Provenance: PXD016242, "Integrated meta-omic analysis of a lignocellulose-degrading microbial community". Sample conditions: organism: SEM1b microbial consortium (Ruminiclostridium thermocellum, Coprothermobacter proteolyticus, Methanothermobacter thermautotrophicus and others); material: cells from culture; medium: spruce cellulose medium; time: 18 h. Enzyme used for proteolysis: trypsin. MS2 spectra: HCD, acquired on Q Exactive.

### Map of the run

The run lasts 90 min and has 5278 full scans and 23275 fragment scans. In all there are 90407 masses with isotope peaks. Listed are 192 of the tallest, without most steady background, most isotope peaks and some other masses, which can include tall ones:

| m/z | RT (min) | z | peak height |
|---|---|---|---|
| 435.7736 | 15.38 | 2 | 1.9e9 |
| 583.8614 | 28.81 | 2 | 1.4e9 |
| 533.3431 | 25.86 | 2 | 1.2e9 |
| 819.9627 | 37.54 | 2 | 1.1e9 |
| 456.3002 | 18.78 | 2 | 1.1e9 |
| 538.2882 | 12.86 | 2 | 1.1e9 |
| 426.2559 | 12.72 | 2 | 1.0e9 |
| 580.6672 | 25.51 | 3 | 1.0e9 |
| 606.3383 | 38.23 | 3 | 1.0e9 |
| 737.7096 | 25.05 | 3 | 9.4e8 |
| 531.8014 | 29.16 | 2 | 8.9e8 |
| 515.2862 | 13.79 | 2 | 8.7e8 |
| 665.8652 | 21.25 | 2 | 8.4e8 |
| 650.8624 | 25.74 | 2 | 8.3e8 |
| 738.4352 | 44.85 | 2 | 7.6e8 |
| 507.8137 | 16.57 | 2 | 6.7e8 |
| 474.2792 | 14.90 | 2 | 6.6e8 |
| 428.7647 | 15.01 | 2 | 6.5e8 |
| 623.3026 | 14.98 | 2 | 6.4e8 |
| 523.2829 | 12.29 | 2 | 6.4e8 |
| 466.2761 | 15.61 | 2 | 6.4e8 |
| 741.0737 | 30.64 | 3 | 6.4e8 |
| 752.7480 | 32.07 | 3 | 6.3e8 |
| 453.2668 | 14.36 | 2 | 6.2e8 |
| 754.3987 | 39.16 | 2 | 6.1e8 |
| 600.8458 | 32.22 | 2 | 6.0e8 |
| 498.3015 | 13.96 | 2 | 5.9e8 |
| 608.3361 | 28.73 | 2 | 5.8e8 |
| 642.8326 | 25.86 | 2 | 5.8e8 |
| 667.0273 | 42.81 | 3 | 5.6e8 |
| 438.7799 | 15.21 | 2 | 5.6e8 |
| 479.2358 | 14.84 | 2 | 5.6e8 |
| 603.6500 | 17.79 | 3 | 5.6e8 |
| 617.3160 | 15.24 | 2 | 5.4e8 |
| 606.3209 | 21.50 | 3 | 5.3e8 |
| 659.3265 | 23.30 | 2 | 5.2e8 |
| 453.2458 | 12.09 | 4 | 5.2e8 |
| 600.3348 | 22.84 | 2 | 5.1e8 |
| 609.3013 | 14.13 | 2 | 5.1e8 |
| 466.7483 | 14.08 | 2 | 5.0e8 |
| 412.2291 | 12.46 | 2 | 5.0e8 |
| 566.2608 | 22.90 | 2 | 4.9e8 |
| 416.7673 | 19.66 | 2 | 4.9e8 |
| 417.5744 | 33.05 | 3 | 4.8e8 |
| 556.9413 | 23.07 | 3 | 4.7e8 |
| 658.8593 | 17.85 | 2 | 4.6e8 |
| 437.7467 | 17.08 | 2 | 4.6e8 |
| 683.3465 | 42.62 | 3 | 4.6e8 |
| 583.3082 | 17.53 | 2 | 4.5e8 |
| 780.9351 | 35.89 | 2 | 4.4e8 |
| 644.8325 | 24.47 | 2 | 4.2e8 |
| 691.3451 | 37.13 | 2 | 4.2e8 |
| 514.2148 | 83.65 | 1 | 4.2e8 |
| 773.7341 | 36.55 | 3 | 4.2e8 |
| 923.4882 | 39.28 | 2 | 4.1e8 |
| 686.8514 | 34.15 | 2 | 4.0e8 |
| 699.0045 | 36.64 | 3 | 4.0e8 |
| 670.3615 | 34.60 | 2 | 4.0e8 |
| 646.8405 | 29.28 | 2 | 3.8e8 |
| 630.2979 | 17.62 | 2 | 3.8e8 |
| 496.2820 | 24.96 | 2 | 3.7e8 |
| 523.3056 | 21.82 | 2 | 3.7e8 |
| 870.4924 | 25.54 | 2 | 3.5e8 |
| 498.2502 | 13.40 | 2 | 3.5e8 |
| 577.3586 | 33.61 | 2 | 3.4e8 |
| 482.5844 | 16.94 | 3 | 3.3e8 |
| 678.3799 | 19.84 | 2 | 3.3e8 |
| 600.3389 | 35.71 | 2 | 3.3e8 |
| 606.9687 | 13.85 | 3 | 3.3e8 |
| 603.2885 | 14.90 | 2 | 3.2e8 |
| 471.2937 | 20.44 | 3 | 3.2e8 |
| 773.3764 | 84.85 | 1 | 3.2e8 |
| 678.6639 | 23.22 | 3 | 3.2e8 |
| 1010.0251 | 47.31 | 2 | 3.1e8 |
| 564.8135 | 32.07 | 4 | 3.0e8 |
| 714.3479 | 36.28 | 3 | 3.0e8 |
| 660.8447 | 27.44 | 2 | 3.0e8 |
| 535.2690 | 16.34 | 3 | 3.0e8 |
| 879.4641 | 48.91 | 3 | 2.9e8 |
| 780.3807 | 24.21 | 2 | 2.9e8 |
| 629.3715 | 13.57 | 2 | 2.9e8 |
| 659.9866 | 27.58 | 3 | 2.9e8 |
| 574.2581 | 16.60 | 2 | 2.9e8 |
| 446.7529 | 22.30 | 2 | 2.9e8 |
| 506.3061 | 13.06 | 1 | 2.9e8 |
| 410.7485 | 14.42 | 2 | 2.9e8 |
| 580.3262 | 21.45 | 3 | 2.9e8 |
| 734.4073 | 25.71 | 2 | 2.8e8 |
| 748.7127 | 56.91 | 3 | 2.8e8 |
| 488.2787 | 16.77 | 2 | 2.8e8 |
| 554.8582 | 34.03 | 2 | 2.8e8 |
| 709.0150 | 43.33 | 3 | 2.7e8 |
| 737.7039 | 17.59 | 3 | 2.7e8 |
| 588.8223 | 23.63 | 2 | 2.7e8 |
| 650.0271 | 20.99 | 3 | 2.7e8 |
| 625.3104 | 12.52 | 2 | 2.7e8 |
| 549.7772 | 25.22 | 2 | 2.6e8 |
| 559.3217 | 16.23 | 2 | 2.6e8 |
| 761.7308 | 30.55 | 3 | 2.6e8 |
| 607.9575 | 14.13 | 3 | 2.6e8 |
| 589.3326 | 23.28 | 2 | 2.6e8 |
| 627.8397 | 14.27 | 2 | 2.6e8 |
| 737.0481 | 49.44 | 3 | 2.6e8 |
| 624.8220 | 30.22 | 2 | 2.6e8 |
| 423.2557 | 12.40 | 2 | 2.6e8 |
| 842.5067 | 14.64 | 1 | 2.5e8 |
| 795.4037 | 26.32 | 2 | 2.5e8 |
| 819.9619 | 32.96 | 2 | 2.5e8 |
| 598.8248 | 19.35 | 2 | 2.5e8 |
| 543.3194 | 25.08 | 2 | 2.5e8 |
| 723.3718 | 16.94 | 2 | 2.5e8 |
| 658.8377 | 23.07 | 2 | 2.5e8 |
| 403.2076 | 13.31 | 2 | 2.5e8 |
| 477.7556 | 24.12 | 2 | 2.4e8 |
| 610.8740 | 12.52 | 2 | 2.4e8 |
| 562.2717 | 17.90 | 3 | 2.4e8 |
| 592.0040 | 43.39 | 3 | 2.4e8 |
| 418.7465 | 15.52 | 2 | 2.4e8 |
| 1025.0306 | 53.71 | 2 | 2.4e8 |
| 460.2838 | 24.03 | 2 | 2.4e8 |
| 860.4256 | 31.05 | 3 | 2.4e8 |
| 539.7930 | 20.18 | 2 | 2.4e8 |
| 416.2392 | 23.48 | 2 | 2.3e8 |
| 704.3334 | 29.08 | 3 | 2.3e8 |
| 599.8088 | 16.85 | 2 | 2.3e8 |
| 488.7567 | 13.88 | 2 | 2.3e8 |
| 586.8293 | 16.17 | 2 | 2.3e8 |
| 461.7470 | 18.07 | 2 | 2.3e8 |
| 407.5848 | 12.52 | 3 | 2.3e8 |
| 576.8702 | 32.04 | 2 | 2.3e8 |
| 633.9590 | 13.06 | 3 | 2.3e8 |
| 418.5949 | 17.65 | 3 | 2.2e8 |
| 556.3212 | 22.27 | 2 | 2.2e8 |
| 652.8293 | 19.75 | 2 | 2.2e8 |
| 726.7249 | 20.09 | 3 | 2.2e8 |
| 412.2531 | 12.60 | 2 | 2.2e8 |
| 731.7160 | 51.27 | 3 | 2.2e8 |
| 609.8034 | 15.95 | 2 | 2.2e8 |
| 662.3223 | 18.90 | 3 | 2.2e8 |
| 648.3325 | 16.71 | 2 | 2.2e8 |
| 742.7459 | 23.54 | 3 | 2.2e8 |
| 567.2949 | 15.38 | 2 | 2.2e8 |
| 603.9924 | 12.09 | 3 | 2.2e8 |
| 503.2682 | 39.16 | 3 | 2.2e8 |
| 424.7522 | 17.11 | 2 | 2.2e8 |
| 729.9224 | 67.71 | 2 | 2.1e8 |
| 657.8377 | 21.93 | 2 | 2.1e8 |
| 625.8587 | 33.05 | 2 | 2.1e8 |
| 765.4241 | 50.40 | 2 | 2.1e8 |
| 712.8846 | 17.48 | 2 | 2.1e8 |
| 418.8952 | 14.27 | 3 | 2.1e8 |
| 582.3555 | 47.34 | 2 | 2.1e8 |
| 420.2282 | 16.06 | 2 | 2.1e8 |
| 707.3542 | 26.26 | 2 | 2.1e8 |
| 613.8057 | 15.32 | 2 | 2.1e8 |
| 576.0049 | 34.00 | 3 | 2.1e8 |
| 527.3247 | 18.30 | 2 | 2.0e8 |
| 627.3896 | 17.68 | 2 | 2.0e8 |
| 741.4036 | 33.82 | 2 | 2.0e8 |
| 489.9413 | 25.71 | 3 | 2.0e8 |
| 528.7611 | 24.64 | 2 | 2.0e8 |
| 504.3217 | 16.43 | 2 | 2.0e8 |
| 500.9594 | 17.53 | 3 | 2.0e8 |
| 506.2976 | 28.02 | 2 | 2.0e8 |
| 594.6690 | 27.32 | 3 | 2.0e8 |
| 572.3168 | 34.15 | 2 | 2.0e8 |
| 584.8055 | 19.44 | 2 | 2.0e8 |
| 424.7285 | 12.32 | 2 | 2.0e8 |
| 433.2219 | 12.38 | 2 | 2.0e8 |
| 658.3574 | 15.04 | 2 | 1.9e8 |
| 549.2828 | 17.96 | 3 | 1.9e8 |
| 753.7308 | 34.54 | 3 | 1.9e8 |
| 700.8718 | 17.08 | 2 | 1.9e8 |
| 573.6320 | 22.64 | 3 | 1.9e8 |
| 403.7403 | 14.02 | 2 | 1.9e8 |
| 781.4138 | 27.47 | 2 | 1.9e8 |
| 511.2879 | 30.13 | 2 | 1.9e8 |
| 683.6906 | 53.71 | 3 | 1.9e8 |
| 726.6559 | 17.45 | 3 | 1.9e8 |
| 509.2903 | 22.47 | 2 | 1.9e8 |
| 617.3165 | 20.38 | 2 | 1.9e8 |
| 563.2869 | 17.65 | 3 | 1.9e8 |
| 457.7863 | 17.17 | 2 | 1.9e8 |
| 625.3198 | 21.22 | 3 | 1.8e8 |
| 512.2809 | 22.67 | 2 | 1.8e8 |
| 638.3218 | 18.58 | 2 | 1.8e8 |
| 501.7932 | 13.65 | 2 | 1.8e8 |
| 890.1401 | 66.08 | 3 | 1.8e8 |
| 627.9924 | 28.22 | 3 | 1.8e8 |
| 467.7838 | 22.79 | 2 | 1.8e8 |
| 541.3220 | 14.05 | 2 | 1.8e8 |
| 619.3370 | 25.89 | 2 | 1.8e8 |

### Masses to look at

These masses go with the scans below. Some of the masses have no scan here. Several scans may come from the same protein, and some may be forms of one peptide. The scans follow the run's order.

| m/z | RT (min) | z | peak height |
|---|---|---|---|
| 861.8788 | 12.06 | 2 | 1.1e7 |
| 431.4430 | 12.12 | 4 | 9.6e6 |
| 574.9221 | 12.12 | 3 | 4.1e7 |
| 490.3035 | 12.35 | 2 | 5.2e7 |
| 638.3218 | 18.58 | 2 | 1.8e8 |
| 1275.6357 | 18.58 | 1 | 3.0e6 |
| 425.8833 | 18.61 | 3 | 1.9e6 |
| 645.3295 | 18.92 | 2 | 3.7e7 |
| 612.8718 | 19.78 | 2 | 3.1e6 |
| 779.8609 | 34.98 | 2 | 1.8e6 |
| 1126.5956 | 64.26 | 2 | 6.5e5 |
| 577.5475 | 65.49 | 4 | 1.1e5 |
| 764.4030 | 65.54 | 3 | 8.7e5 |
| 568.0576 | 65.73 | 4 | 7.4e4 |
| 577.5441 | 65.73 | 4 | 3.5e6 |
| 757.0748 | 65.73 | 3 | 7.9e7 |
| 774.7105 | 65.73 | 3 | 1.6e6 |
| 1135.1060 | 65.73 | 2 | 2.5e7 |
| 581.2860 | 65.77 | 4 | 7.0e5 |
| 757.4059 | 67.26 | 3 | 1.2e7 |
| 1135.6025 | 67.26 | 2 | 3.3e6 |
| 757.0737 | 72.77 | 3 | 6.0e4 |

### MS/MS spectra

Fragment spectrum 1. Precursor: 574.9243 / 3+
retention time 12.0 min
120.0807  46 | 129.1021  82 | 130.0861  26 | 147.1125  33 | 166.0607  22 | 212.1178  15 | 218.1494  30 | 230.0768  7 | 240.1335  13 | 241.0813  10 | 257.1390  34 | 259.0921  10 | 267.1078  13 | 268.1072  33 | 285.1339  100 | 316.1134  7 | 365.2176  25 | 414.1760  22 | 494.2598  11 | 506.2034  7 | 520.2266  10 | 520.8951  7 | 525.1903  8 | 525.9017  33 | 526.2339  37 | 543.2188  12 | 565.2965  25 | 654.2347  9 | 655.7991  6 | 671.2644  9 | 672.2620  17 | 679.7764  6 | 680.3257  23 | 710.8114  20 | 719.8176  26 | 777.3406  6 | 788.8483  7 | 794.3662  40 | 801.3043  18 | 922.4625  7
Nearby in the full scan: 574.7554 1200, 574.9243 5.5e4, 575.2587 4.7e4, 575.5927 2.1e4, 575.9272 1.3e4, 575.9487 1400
Best match: FHEEEEKNDAEFAK
Assignment confidence: 99%
Protein: Phosphoglycerate kinase (pgk, B5Y8I0, Coprothermobacter proteolyticus)
Fragment ions: Imm-F at 120.0807; y1-18 at 129.1021; y1-17 at 130.0861; y1 at 147.1125; y2 at 218.1494; int ND at 230.0768; int EE-18 at 241.0813; a2 at 257.1390; int EE at 259.0921; int HE at 267.1078; b2 at 285.1339; int DAE at 316.1134; y3 at 365.2176; b3 at 414.1760; y4 at 494.2598; int HEEE at 525.1903; y13^3 at 525.9017; y13^3 isotope at 526.2339; b4 at 543.2188; y5 at 565.2965; b11-17^2 at 671.2644; b5 at 672.2620; b11^2 at 679.7764; y6 at 680.3257; y12-18^2 at 710.8114; y12^2 at 719.8176; y7-17 at 777.3406; y7 at 794.3662; b6 at 801.3043; y8 at 922.4625

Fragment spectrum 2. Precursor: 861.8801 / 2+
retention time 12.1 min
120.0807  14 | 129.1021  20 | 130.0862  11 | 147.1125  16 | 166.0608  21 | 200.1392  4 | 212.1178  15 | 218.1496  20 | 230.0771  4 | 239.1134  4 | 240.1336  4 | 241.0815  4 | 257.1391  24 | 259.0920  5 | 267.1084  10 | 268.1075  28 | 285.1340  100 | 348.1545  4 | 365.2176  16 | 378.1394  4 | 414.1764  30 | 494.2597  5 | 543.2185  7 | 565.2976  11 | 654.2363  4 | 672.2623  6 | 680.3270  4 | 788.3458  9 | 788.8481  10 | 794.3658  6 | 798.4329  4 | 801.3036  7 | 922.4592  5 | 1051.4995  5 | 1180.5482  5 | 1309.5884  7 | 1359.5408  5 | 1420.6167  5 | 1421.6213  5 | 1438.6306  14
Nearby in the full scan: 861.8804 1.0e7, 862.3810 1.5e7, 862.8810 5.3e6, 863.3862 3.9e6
Same neutral mass as scan 1, at another charge and at about the same time. Recurring here: scan 1's y1, y2, y3, y4, y5, y6, y7 and y8.
Best match: FHEEEEKNDAEFAK
Assignment confidence: 99%
Protein: Phosphoglycerate kinase (pgk, B5Y8I0, Coprothermobacter proteolyticus)
Fragment ions: Imm-F at 120.0807; y1-18 at 129.1021; y1-17 at 130.0862; y1 at 147.1125; y2-18 at 200.1392; y2 at 218.1496; int ND at 230.0771; int HE-28 at 239.1134; int EE-18 at 241.0815; a2 at 257.1391; int EE at 259.0920; int HE at 267.1084; b2 at 285.1340; int AEF at 348.1545; y3 at 365.2176; b3 at 414.1764; y4 at 494.2597; b4 at 543.2185; y5 at 565.2976; b5 at 672.2623; y6 at 680.3270; y13^2 at 788.3458; y13^2 isotope at 788.8481; y7 at 794.3658; b6 at 801.3036; y8 at 922.4592; y9 at 1051.4995; y10 at 1180.5482; y11 at 1309.5884; y12-18 at 1420.6167; y12-18 isotope at 1421.6213; y12 at 1438.6306

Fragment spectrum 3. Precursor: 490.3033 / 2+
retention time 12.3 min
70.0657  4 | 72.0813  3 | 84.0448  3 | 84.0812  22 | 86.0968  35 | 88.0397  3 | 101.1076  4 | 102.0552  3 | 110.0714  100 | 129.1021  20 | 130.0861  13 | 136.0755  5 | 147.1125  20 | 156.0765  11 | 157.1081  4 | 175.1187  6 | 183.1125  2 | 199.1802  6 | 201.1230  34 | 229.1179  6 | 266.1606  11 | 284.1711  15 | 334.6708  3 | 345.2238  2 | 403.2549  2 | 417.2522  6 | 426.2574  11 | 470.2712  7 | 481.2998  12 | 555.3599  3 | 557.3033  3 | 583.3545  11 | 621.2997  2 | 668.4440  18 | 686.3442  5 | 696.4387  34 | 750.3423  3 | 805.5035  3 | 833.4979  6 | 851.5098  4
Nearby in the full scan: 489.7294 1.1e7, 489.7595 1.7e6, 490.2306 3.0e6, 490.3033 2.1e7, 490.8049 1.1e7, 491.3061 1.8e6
Best match: RLAELLHK
Assignment confidence: 90%
Protein: Phosphoglycerate kinase (pgk, B5Y8I0, Coprothermobacter proteolyticus)
Fragment ions: Imm-E-18 at 84.0448; Imm-K-17 at 84.0812; Imm-L/I at 86.0968; Imm-K at 101.1076; Imm-E at 102.0552; Imm-H at 110.0714; y1-18 at 129.1021; y1-17 at 130.0861; y1 at 147.1125; y2-18 at 266.1606; y2 at 284.1711; b7^2 at 417.2522; b4 at 470.2712; precursor-18^2 at 481.2998; a5 at 555.3599; b5 at 583.3545; a6 at 668.4440; b6 at 696.4387; a7 at 805.5035; b7 at 833.4979

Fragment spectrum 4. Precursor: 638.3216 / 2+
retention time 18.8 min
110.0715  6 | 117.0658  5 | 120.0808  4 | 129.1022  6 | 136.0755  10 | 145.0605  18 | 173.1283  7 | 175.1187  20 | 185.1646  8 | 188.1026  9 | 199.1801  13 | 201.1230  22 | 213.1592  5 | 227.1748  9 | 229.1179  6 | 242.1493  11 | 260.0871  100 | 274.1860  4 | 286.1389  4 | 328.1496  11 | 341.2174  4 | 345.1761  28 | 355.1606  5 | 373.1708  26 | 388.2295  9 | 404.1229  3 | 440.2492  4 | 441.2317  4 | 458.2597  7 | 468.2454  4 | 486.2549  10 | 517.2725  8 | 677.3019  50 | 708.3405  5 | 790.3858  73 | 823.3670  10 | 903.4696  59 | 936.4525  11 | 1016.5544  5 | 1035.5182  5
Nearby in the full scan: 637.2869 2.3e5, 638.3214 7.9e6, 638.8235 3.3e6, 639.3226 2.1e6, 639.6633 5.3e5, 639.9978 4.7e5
Best match: SGDILLC[+57.0215]ENVR
Assignment confidence: 99%
Protein: Phosphoglycerate kinase (pgk, B5Y8I0, Coprothermobacter proteolyticus)
Fragment ions: a2 at 117.0658; b2 at 145.0605; y1 at 175.1187; int IL-28 at 199.1801; int DI-28 at 201.1230; int IL at 227.1748; int DI at 229.1179; b3 at 260.0871; y2 at 274.1860; int GDI at 286.1389; a4 at 345.1761; b4-18 at 355.1606; b4 at 373.1708; y3 at 388.2295; int C[+57.0215]EN at 404.1229; a5 at 458.2597; b5-18 at 468.2454; b5 at 486.2549; y4 at 517.2725; y5 at 677.3019; y6 at 790.3858; y7 at 903.4696; y8 at 1016.5544

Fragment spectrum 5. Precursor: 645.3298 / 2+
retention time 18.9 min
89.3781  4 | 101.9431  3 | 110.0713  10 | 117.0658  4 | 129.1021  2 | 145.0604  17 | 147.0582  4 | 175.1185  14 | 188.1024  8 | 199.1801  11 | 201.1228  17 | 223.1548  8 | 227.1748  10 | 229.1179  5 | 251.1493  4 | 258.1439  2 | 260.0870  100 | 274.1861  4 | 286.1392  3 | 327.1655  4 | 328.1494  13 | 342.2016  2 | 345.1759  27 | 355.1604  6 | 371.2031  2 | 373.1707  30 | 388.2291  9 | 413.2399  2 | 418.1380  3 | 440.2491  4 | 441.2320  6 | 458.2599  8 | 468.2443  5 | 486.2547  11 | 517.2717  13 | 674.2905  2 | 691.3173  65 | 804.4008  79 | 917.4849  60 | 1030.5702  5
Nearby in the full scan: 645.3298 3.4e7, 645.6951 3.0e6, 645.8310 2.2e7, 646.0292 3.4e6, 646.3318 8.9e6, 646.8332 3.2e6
Against scan 4, the neutral mass is about 14.02 Da heavier. Recurring here: scan 4's b2, b3, b4, b5, y1, y2, y3 and y4. Shifted by that mass: scan 4's y5 to 691.3173, y6 to 804.4008, y7 to 917.4849, y8 to 1030.5702.
Best match: SGDILLC[+71.0371]ENVR
Assignment confidence: 90%
Protein: Phosphoglycerate kinase (pgk, B5Y8I0, Coprothermobacter proteolyticus)
Fragment ions: a2 at 117.0658; b2 at 145.0604; y1 at 175.1185; int IL-28 at 199.1801; int DI-28 at 201.1228; int IL at 227.1748; int DI at 229.1179; b3 at 260.0870; y2 at 274.1861; int GDI at 286.1392; int DIL at 342.2016; a4 at 345.1759; b4-18 at 355.1604; y3-17 at 371.2031; b4 at 373.1707; y3 at 388.2291; int C[+71.0371]EN at 418.1380; a5 at 458.2599; b5-18 at 468.2443; b5 at 486.2547; y4 at 517.2717; y5-17 at 674.2905; y5 at 691.3173; y6 at 804.4008; y7 at 917.4849; y8 at 1030.5702

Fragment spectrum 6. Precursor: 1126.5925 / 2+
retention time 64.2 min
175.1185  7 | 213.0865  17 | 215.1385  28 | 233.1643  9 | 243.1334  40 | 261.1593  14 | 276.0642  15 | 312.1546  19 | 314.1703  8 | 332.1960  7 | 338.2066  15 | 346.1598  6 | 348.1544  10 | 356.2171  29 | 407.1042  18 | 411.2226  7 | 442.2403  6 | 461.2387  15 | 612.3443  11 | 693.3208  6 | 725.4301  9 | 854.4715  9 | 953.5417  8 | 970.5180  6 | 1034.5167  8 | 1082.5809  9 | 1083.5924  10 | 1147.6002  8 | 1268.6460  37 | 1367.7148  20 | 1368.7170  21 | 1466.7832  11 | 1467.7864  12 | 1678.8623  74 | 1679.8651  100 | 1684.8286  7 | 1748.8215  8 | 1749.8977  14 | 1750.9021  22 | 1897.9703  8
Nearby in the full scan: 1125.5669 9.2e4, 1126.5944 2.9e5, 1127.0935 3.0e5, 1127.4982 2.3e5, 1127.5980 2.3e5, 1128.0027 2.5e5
Best match: EILFAPDVVGEEVELAVN[-17.0265]GLR
Assignment confidence: 70%
Other possibilities: another sequence or form, probability 30%
Protein: Phosphoglycerate kinase (pgk, B5Y8I0, Coprothermobacter proteolyticus), if the peptide is right
Fragment ions: y1 at 175.1185; int PD at 213.0865; a2 at 215.1385; int LF-28 at 233.1643; b2 at 243.1334; int LF at 261.1593; int PDV at 312.1546; int DVV at 314.1703; int LFA at 332.1960; b3-18 at 338.2066; b3 at 356.2171; int PDVV at 411.2226; y4 at 442.2403; y6 at 612.3443; y7 at 725.4301; y8 at 854.4715; y9 at 953.5417; y10 at 1082.5809; y10 isotope at 1083.5924; y12 at 1268.6460; y13 at 1367.7148; y13 isotope at 1368.7170; y14 at 1466.7832; y14 isotope at 1467.7864; y16 at 1678.8623; y16 isotope at 1679.8651; y17 at 1749.8977; y17 isotope at 1750.9021

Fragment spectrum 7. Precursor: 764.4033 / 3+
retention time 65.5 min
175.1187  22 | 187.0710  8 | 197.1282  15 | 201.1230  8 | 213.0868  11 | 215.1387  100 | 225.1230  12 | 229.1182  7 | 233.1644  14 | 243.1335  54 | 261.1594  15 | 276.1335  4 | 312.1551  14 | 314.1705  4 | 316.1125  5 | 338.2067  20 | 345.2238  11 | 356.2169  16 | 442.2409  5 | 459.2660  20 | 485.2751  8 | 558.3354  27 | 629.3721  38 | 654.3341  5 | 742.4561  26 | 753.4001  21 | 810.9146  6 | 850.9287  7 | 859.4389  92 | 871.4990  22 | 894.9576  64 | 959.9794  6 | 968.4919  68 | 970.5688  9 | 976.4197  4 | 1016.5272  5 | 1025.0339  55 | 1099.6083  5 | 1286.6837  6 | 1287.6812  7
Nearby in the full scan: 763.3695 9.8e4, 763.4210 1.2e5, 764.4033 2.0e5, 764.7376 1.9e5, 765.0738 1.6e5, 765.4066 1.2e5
Best match: EILFAPDVVGEEVELAVNGLR with a sodium ion in place of a proton (+21.982 Da) (unlocalised)
Assignment confidence: 90%
Protein: Phosphoglycerate kinase (pgk, B5Y8I0, Coprothermobacter proteolyticus)
Fragment ions: y1 at 175.1187; int EV-28 at 201.1230; int PD at 213.0868; a2 at 215.1387; b2-18 at 225.1230; int EV at 229.1182; int LF-28 at 233.1644; b2 at 243.1335; int LF at 261.1594; int PDV at 312.1551; int DVV at 314.1705; b3-18 at 338.2067; y3 at 345.2238; b3 at 356.2169; y4-17 at 442.2409; y4 at 459.2660; b4-18 at 485.2751; y5 at 558.3354; y6 at 629.3721; y12^2 at 654.3341; y7 at 742.4561; y14^2 at 753.4001; y15^2 at 810.9146; y16-17^2 at 850.9287; y16^2 at 859.4389; y8 at 871.4990; y17^2 at 894.9576; y18-17^2 at 959.9794; y18^2 at 968.4919; y9 at 970.5688; y19-17^2 at 1016.5272; y19^2 at 1025.0339; y10 at 1099.6083

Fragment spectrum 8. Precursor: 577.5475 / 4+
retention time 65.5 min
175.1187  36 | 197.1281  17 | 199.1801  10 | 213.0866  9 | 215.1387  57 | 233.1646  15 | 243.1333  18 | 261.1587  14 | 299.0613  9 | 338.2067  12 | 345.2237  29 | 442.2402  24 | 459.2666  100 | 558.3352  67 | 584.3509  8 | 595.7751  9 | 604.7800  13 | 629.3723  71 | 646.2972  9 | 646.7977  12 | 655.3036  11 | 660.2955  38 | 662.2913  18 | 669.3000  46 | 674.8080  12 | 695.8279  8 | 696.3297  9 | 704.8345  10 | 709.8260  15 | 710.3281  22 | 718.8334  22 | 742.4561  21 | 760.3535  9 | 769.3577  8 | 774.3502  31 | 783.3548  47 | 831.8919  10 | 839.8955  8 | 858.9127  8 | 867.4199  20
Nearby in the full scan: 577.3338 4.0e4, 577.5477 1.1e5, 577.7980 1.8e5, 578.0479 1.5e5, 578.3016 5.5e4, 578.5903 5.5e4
Best match: EILFAPDVVGEEVELAVNGLR + a potassium ion in place of a proton (+37.956 Da) (site open)
Assignment confidence: 40%
Other possibilities: another sequence or form, probability 60%
Protein: Phosphoglycerate kinase (pgk, B5Y8I0, Coprothermobacter proteolyticus), if the peptide is right
Fragment ions: y1 at 175.1187; int PD at 213.0866; a2 at 215.1387; int LF-28 at 233.1646; b2 at 243.1333; int LF at 261.1587; b3-18 at 338.2067; y3 at 345.2237; y4-17 at 442.2402; y4 at 459.2666; y5 at 558.3352; y6 at 629.3723; y7 at 742.4561; y16-17^2 at 858.9127; y16^2 at 867.4199

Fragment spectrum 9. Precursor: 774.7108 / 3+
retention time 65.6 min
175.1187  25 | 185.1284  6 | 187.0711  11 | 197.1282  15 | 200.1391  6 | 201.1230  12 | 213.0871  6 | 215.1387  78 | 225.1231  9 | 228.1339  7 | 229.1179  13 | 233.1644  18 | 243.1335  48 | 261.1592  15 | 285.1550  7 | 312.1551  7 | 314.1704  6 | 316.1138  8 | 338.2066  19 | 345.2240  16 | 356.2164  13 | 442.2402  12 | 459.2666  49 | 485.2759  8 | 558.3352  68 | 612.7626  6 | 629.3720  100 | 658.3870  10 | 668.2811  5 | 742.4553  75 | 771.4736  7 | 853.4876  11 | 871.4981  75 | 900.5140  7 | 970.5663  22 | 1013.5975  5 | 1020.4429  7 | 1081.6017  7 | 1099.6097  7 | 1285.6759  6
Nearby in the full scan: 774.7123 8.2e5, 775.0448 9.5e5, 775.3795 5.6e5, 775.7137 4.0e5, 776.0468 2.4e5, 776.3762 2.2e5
Compared with scan 7, this peptide measures about 30.92 Da heavier. The peaks in common include scan 7's y3, y4, y5, y6, y7, y8, y9 and y10.
Best match: EILFAPDVVGEEVELAVNGLR and an iron(III) ion in place of three protons (+52.911 Da), position not fixed by the fragments
Assignment confidence: 90%
Protein: Phosphoglycerate kinase (pgk, B5Y8I0, Coprothermobacter proteolyticus)
Fragment ions: y1 at 175.1187; int LA at 185.1284; int GE at 187.0711; int EV-28 at 201.1230; a2 at 215.1387; b2-18 at 225.1231; int EV at 229.1179; int LF-28 at 233.1644; b2 at 243.1335; int LF at 261.1592; int AVN at 285.1550; int ELA at 314.1704; int GEE at 316.1138; b3-18 at 338.2066; y3 at 345.2240; b3 at 356.2164; y4-17 at 442.2402; y4 at 459.2666; b4-18 at 485.2759; y5 at 558.3352; y6 at 629.3720; y7 at 742.4553; y8-18 at 853.4876; y8 at 871.4981; y9 at 970.5663; y10-18 at 1081.6017; y10 at 1099.6097; y12 at 1285.6759

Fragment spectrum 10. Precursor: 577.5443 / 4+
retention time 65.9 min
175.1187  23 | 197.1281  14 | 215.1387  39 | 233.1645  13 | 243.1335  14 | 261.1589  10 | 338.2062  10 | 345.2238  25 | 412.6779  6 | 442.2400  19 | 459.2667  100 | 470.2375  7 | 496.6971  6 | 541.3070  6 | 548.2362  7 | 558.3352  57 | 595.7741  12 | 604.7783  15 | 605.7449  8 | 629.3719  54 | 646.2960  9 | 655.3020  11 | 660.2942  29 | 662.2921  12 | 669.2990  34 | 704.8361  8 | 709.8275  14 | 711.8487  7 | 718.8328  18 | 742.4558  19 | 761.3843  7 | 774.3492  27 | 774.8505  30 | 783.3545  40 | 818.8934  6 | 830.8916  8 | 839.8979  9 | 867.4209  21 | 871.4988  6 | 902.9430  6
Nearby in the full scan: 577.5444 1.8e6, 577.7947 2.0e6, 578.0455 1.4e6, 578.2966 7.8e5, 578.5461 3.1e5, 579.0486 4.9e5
Best match: unknown

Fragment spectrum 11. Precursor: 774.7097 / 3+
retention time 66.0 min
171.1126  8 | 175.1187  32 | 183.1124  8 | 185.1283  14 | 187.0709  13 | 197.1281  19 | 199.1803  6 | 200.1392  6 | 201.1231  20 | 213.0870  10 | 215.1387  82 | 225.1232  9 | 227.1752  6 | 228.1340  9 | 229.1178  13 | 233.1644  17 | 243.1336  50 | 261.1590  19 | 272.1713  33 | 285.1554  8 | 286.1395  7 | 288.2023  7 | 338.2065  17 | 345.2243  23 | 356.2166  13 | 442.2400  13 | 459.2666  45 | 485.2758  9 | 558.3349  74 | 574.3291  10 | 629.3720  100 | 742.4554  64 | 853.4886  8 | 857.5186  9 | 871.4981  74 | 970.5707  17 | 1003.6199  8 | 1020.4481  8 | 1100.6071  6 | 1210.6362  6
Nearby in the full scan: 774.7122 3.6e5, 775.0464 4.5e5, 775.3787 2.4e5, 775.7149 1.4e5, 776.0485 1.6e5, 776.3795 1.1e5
Same precursor as scan 9 and at about the same time. The peaks in common include scan 9's y1, y3, y4, y5, y6, y7, y8 and y9.
Best match: EILFAPDVVGEEVELAVNGLR and an iron(III) ion in place of three protons (+52.911 Da), position not fixed by the fragments
Assignment confidence: 90%
Protein: Phosphoglycerate kinase (pgk, B5Y8I0, Coprothermobacter proteolyticus)
Fragment ions: int AV at 171.1126; y1 at 175.1187; int LA at 185.1283; int GE at 187.0709; int IL-28 at 199.1803; int EV-28 at 201.1231; a2 at 215.1387; b2-18 at 225.1232; int IL at 227.1752; int EV at 229.1178; int LF-28 at 233.1644; b2 at 243.1336; int LF at 261.1590; int AVN at 285.1554; int VGE at 286.1395; y2 at 288.2023; b3-18 at 338.2065; y3 at 345.2243; b3 at 356.2166; y4-17 at 442.2400; y4 at 459.2666; b4-18 at 485.2758; y5 at 558.3349; y6 at 629.3720; y7 at 742.4554; y8-18 at 853.4886; y8 at 871.4981; y9 at 970.5707; y11-18 at 1210.6362

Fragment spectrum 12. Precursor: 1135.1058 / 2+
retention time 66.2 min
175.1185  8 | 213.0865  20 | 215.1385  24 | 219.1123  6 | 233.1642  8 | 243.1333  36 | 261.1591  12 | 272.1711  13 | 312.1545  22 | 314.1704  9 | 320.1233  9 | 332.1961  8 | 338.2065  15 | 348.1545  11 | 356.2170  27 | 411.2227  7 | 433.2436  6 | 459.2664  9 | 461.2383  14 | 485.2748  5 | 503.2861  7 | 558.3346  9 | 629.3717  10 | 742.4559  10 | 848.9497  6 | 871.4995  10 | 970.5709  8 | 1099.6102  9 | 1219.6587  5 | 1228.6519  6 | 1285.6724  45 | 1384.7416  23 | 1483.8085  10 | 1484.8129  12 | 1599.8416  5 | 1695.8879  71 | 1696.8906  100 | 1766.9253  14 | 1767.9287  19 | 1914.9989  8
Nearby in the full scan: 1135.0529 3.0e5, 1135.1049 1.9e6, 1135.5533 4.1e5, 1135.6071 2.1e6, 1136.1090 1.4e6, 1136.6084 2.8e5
Compared with scan 7, this peptide measures about 21.99 Da lighter. The peaks in common include that scan's y1, y4, y5, y6, y7, y8, y9 and y10.
Best match: EILFAPDVVGEEVELAVNGLR
Assignment confidence: 99%
Protein: Phosphoglycerate kinase (pgk, B5Y8I0, Coprothermobacter proteolyticus)
Fragment ions: y1 at 175.1185; int PD at 213.0865; a2 at 215.1385; int FA at 219.1123; int LF-28 at 233.1642; b2 at 243.1333; int LF at 261.1591; int PDV at 312.1545; int DVV at 314.1704; int LFA at 332.1961; b3-18 at 338.2065; b3 at 356.2170; int PDVV at 411.2227; y4 at 459.2664; b4-18 at 485.2748; b4 at 503.2861; y5 at 558.3346; y6 at 629.3717; y7 at 742.4559; y8 at 871.4995; y9 at 970.5709; y10 at 1099.6102; y11 at 1228.6519; y12 at 1285.6724; y13 at 1384.7416; y14 at 1483.8085; y14 isotope at 1484.8129; y16 at 1695.8879; y16 isotope at 1696.8906; y17 at 1766.9253; y17 isotope at 1767.9287

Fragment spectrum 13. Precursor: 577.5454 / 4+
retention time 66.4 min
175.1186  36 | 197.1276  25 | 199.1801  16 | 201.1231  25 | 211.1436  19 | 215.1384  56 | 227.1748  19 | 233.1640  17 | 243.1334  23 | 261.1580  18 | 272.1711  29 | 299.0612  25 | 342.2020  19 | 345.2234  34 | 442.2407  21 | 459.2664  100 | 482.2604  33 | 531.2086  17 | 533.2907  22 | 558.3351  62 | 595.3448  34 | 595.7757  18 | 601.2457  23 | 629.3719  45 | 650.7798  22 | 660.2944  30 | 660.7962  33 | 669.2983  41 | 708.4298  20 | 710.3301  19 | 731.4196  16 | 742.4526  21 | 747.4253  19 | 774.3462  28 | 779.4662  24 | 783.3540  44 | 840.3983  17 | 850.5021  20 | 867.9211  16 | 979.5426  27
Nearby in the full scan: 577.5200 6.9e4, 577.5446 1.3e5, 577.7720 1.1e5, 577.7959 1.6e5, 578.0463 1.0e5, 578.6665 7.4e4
Best match: EILFAPDVVGEEVELAVNGLR plus a calcium ion in place of two protons (+37.947 Da), site not determined
Assignment confidence: 40%
Other possibilities: another sequence or form, probability 60%
Protein: Phosphoglycerate kinase (pgk, B5Y8I0, Coprothermobacter proteolyticus), if the peptide is right
Fragment ions: y1 at 175.1186; a2 at 215.1384; b2 at 243.1334; int VEL at 342.2020; y3 at 345.2234; y4-17 at 442.2407; y4 at 459.2664; y5 at 558.3351; y6 at 629.3719; y7 at 742.4526

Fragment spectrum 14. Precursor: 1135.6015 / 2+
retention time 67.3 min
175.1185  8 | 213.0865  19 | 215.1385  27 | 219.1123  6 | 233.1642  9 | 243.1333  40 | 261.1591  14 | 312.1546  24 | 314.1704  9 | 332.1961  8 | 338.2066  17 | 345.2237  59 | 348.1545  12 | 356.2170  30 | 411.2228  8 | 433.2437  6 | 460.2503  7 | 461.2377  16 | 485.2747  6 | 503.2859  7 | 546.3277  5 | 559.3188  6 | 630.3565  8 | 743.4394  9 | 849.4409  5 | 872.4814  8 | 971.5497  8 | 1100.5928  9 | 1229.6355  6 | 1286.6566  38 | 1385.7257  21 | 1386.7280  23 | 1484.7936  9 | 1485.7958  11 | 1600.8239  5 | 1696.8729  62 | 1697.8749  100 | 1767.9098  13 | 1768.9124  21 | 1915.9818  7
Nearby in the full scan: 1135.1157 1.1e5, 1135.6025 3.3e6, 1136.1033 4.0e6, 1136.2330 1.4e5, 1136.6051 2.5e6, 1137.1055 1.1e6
Relative to scan 12, this peptide measures about 0.99 Da heavier. Shared peaks include scan 12's b2, b3, b4 and y1. Shifted by that mass: scan 12's y4 to 460.2503, y5 to 559.3188, y6 to 630.3565, y7 to 743.4394, y8 to 872.4814.
Best match: EILFAPDVVGEEVELAVN[+0.9840]GLR
Assignment confidence: 99%
Protein: Phosphoglycerate kinase (pgk, B5Y8I0, Coprothermobacter proteolyticus)
Fragment ions: y1 at 175.1185; int PD at 213.0865; a2 at 215.1385; int FA at 219.1123; int LF-28 at 233.1642; b2 at 243.1333; int LF at 261.1591; int PDV at 312.1546; int DVV at 314.1704; int LFA at 332.1961; b3-18 at 338.2066; y3 at 345.2237; b3 at 356.2170; int PDVV at 411.2228; y4 at 460.2503; b4-18 at 485.2747; b4 at 503.2859; y5 at 559.3188; y6 at 630.3565; y7 at 743.4394; y8 at 872.4814; y9 at 971.5497; y10 at 1100.5928; y11 at 1229.6355; y12 at 1286.6566; y13 at 1385.7257; y13 isotope at 1386.7280; y14 at 1484.7936; y14 isotope at 1485.7958; y16 at 1696.8729; y16 isotope at 1697.8749; y17 at 1767.9098; y17 isotope at 1768.9124

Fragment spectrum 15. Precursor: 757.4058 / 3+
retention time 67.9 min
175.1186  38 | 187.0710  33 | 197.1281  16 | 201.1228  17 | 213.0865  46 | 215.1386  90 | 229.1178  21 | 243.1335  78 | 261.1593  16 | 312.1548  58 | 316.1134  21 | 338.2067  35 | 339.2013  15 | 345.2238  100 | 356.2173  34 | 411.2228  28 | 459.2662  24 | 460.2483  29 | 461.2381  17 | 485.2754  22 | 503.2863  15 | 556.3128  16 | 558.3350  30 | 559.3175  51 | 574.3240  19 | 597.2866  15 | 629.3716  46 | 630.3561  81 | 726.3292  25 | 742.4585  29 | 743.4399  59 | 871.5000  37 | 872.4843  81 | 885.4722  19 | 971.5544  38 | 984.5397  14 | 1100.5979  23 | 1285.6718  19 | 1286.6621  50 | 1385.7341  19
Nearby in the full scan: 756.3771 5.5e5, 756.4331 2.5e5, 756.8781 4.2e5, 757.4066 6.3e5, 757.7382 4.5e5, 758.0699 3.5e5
The same neutral mass as scan 14, in a different charge state. Shared peaks include scan 14's y5, y6, y7, y8, y9, y10, y12 and y13.
Best match: EILFAPDVVGEEVELAVN[+0.9840]GLR
Assignment confidence: 95%
Protein: Phosphoglycerate kinase (pgk, B5Y8I0, Coprothermobacter proteolyticus)
Fragment ions: y1 at 175.1186; int GE at 187.0710; int EV-28 at 201.1228; int PD at 213.0865; a2 at 215.1386; int EV at 229.1178; b2 at 243.1335; int LF at 261.1593; int PDV at 312.1548; int GEE at 316.1134; b3-18 at 338.2067; y3 at 345.2238; b3 at 356.2173; int PDVV at 411.2228; y4 at 460.2483; b4-18 at 485.2754; b4 at 503.2863; b5-18 at 556.3128; y5 at 559.3175; b5 at 574.3240; int PDVVGE at 597.2866; y6 at 630.3561; y7 at 743.4399; y8 at 872.4843; b8 at 885.4722; y9 at 971.5544; b9 at 984.5397; y10 at 1100.5979; y12 at 1286.6621; y13 at 1385.7341

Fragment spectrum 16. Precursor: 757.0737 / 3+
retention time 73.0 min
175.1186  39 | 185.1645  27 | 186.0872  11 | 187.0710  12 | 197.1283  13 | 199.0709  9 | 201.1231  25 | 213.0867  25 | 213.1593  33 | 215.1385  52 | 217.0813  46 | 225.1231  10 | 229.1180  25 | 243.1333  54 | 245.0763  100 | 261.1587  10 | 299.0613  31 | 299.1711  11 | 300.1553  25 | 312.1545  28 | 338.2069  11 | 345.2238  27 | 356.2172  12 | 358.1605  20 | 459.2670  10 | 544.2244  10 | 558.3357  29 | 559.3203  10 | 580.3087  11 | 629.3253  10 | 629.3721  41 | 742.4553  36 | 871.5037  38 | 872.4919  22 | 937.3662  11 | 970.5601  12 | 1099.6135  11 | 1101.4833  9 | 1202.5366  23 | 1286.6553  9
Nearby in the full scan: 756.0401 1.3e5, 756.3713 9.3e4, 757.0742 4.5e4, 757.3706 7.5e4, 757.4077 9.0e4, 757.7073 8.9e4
Same neutral mass as scan 12, in a different charge state, but 7 min later. The peaks in common include scan 12's y1, y4, y5, y6, y7, y8, y9 and y10.
Best match: EILFAPDVVGEEVELAVNGLR
Assignment confidence: 99%
Protein: Phosphoglycerate kinase (pgk, B5Y8I0, Coprothermobacter proteolyticus)
Fragment ions: y1 at 175.1186; int GE at 187.0710; int EV-28 at 201.1231; int PD at 213.0867; a2 at 215.1385; b2-18 at 225.1231; int EV at 229.1180; b2 at 243.1333; int LF at 261.1587; int PDV at 312.1545; b3-18 at 338.2069; y3 at 345.2238; b3 at 356.2172; int EEV at 358.1605; y4 at 459.2670; y5 at 558.3357; y6 at 629.3721; y7 at 742.4553; y8 at 871.5037; y9 at 970.5601; y10 at 1099.6135

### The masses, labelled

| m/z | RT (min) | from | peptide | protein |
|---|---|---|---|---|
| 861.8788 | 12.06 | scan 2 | FHEEEEKNDAEFAK | pgk |
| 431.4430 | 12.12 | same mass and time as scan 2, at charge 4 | FHEEEEKNDAEFAK | pgk |
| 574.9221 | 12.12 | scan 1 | FHEEEEKNDAEFAK | pgk |
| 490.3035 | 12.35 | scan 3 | RLAELLHK | pgk |
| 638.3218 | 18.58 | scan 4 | SGDILLC[+57.0215]ENVR | pgk |
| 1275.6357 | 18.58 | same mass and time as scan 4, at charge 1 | SGDILLC[+57.0215]ENVR | pgk |
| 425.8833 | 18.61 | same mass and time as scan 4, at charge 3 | SGDILLC[+57.0215]ENVR | pgk |
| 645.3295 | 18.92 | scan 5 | SGDILLC[+71.0371]ENVR | pgk |
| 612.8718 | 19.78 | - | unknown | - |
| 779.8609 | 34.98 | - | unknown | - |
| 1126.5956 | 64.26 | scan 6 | EILFAPDVVGEEVELAVN[-17.0265]GLR (uncertain) | pgk, if the peptide is right |
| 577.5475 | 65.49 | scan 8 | EILFAPDVVGEEVELAVNGLR with a potassium ion in place of a proton (+37.956 Da) (unlocalised) (only a guess) | pgk, if the peptide is right |
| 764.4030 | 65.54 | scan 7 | EILFAPDVVGEEVELAVNGLR, carrying a sodium ion in place of a proton (+21.982 Da) at an undetermined site | pgk |
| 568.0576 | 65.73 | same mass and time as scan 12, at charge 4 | EILFAPDVVGEEVELAVNGLR | pgk |
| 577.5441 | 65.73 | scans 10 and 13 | EILFAPDVVGEEVELAVNGLR plus a calcium ion in place of two protons (+37.947 Da), site not determined (only a guess) | pgk, if the peptide is right |
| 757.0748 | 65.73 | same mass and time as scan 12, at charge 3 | EILFAPDVVGEEVELAVNGLR | pgk |
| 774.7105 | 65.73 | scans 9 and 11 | EILFAPDVVGEEVELAVNGLR plus an iron(III) ion in place of three protons (+52.911 Da), site not determined | pgk |
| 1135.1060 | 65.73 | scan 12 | EILFAPDVVGEEVELAVNGLR | pgk |
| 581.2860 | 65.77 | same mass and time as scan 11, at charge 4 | EILFAPDVVGEEVELAVNGLR and an iron(III) ion in place of three protons (+52.911 Da), position not fixed by the fragments | pgk |
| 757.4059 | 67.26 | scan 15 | EILFAPDVVGEEVELAVN[+0.9840]GLR | pgk |
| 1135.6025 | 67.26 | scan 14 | EILFAPDVVGEEVELAVN[+0.9840]GLR | pgk |
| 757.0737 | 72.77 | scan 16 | EILFAPDVVGEEVELAVNGLR | pgk |

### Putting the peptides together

- Scans 1, 2, 3, 4, 5, 7, 9, 11, 12, 14, 15 and 16: 4 peptides of Phosphoglycerate kinase (pgk, B5Y8I0, Coprothermobacter proteolyticus). These scans cover residues 80-133 of its 393 residues. Scans 6, 8 and 13 may belong here too.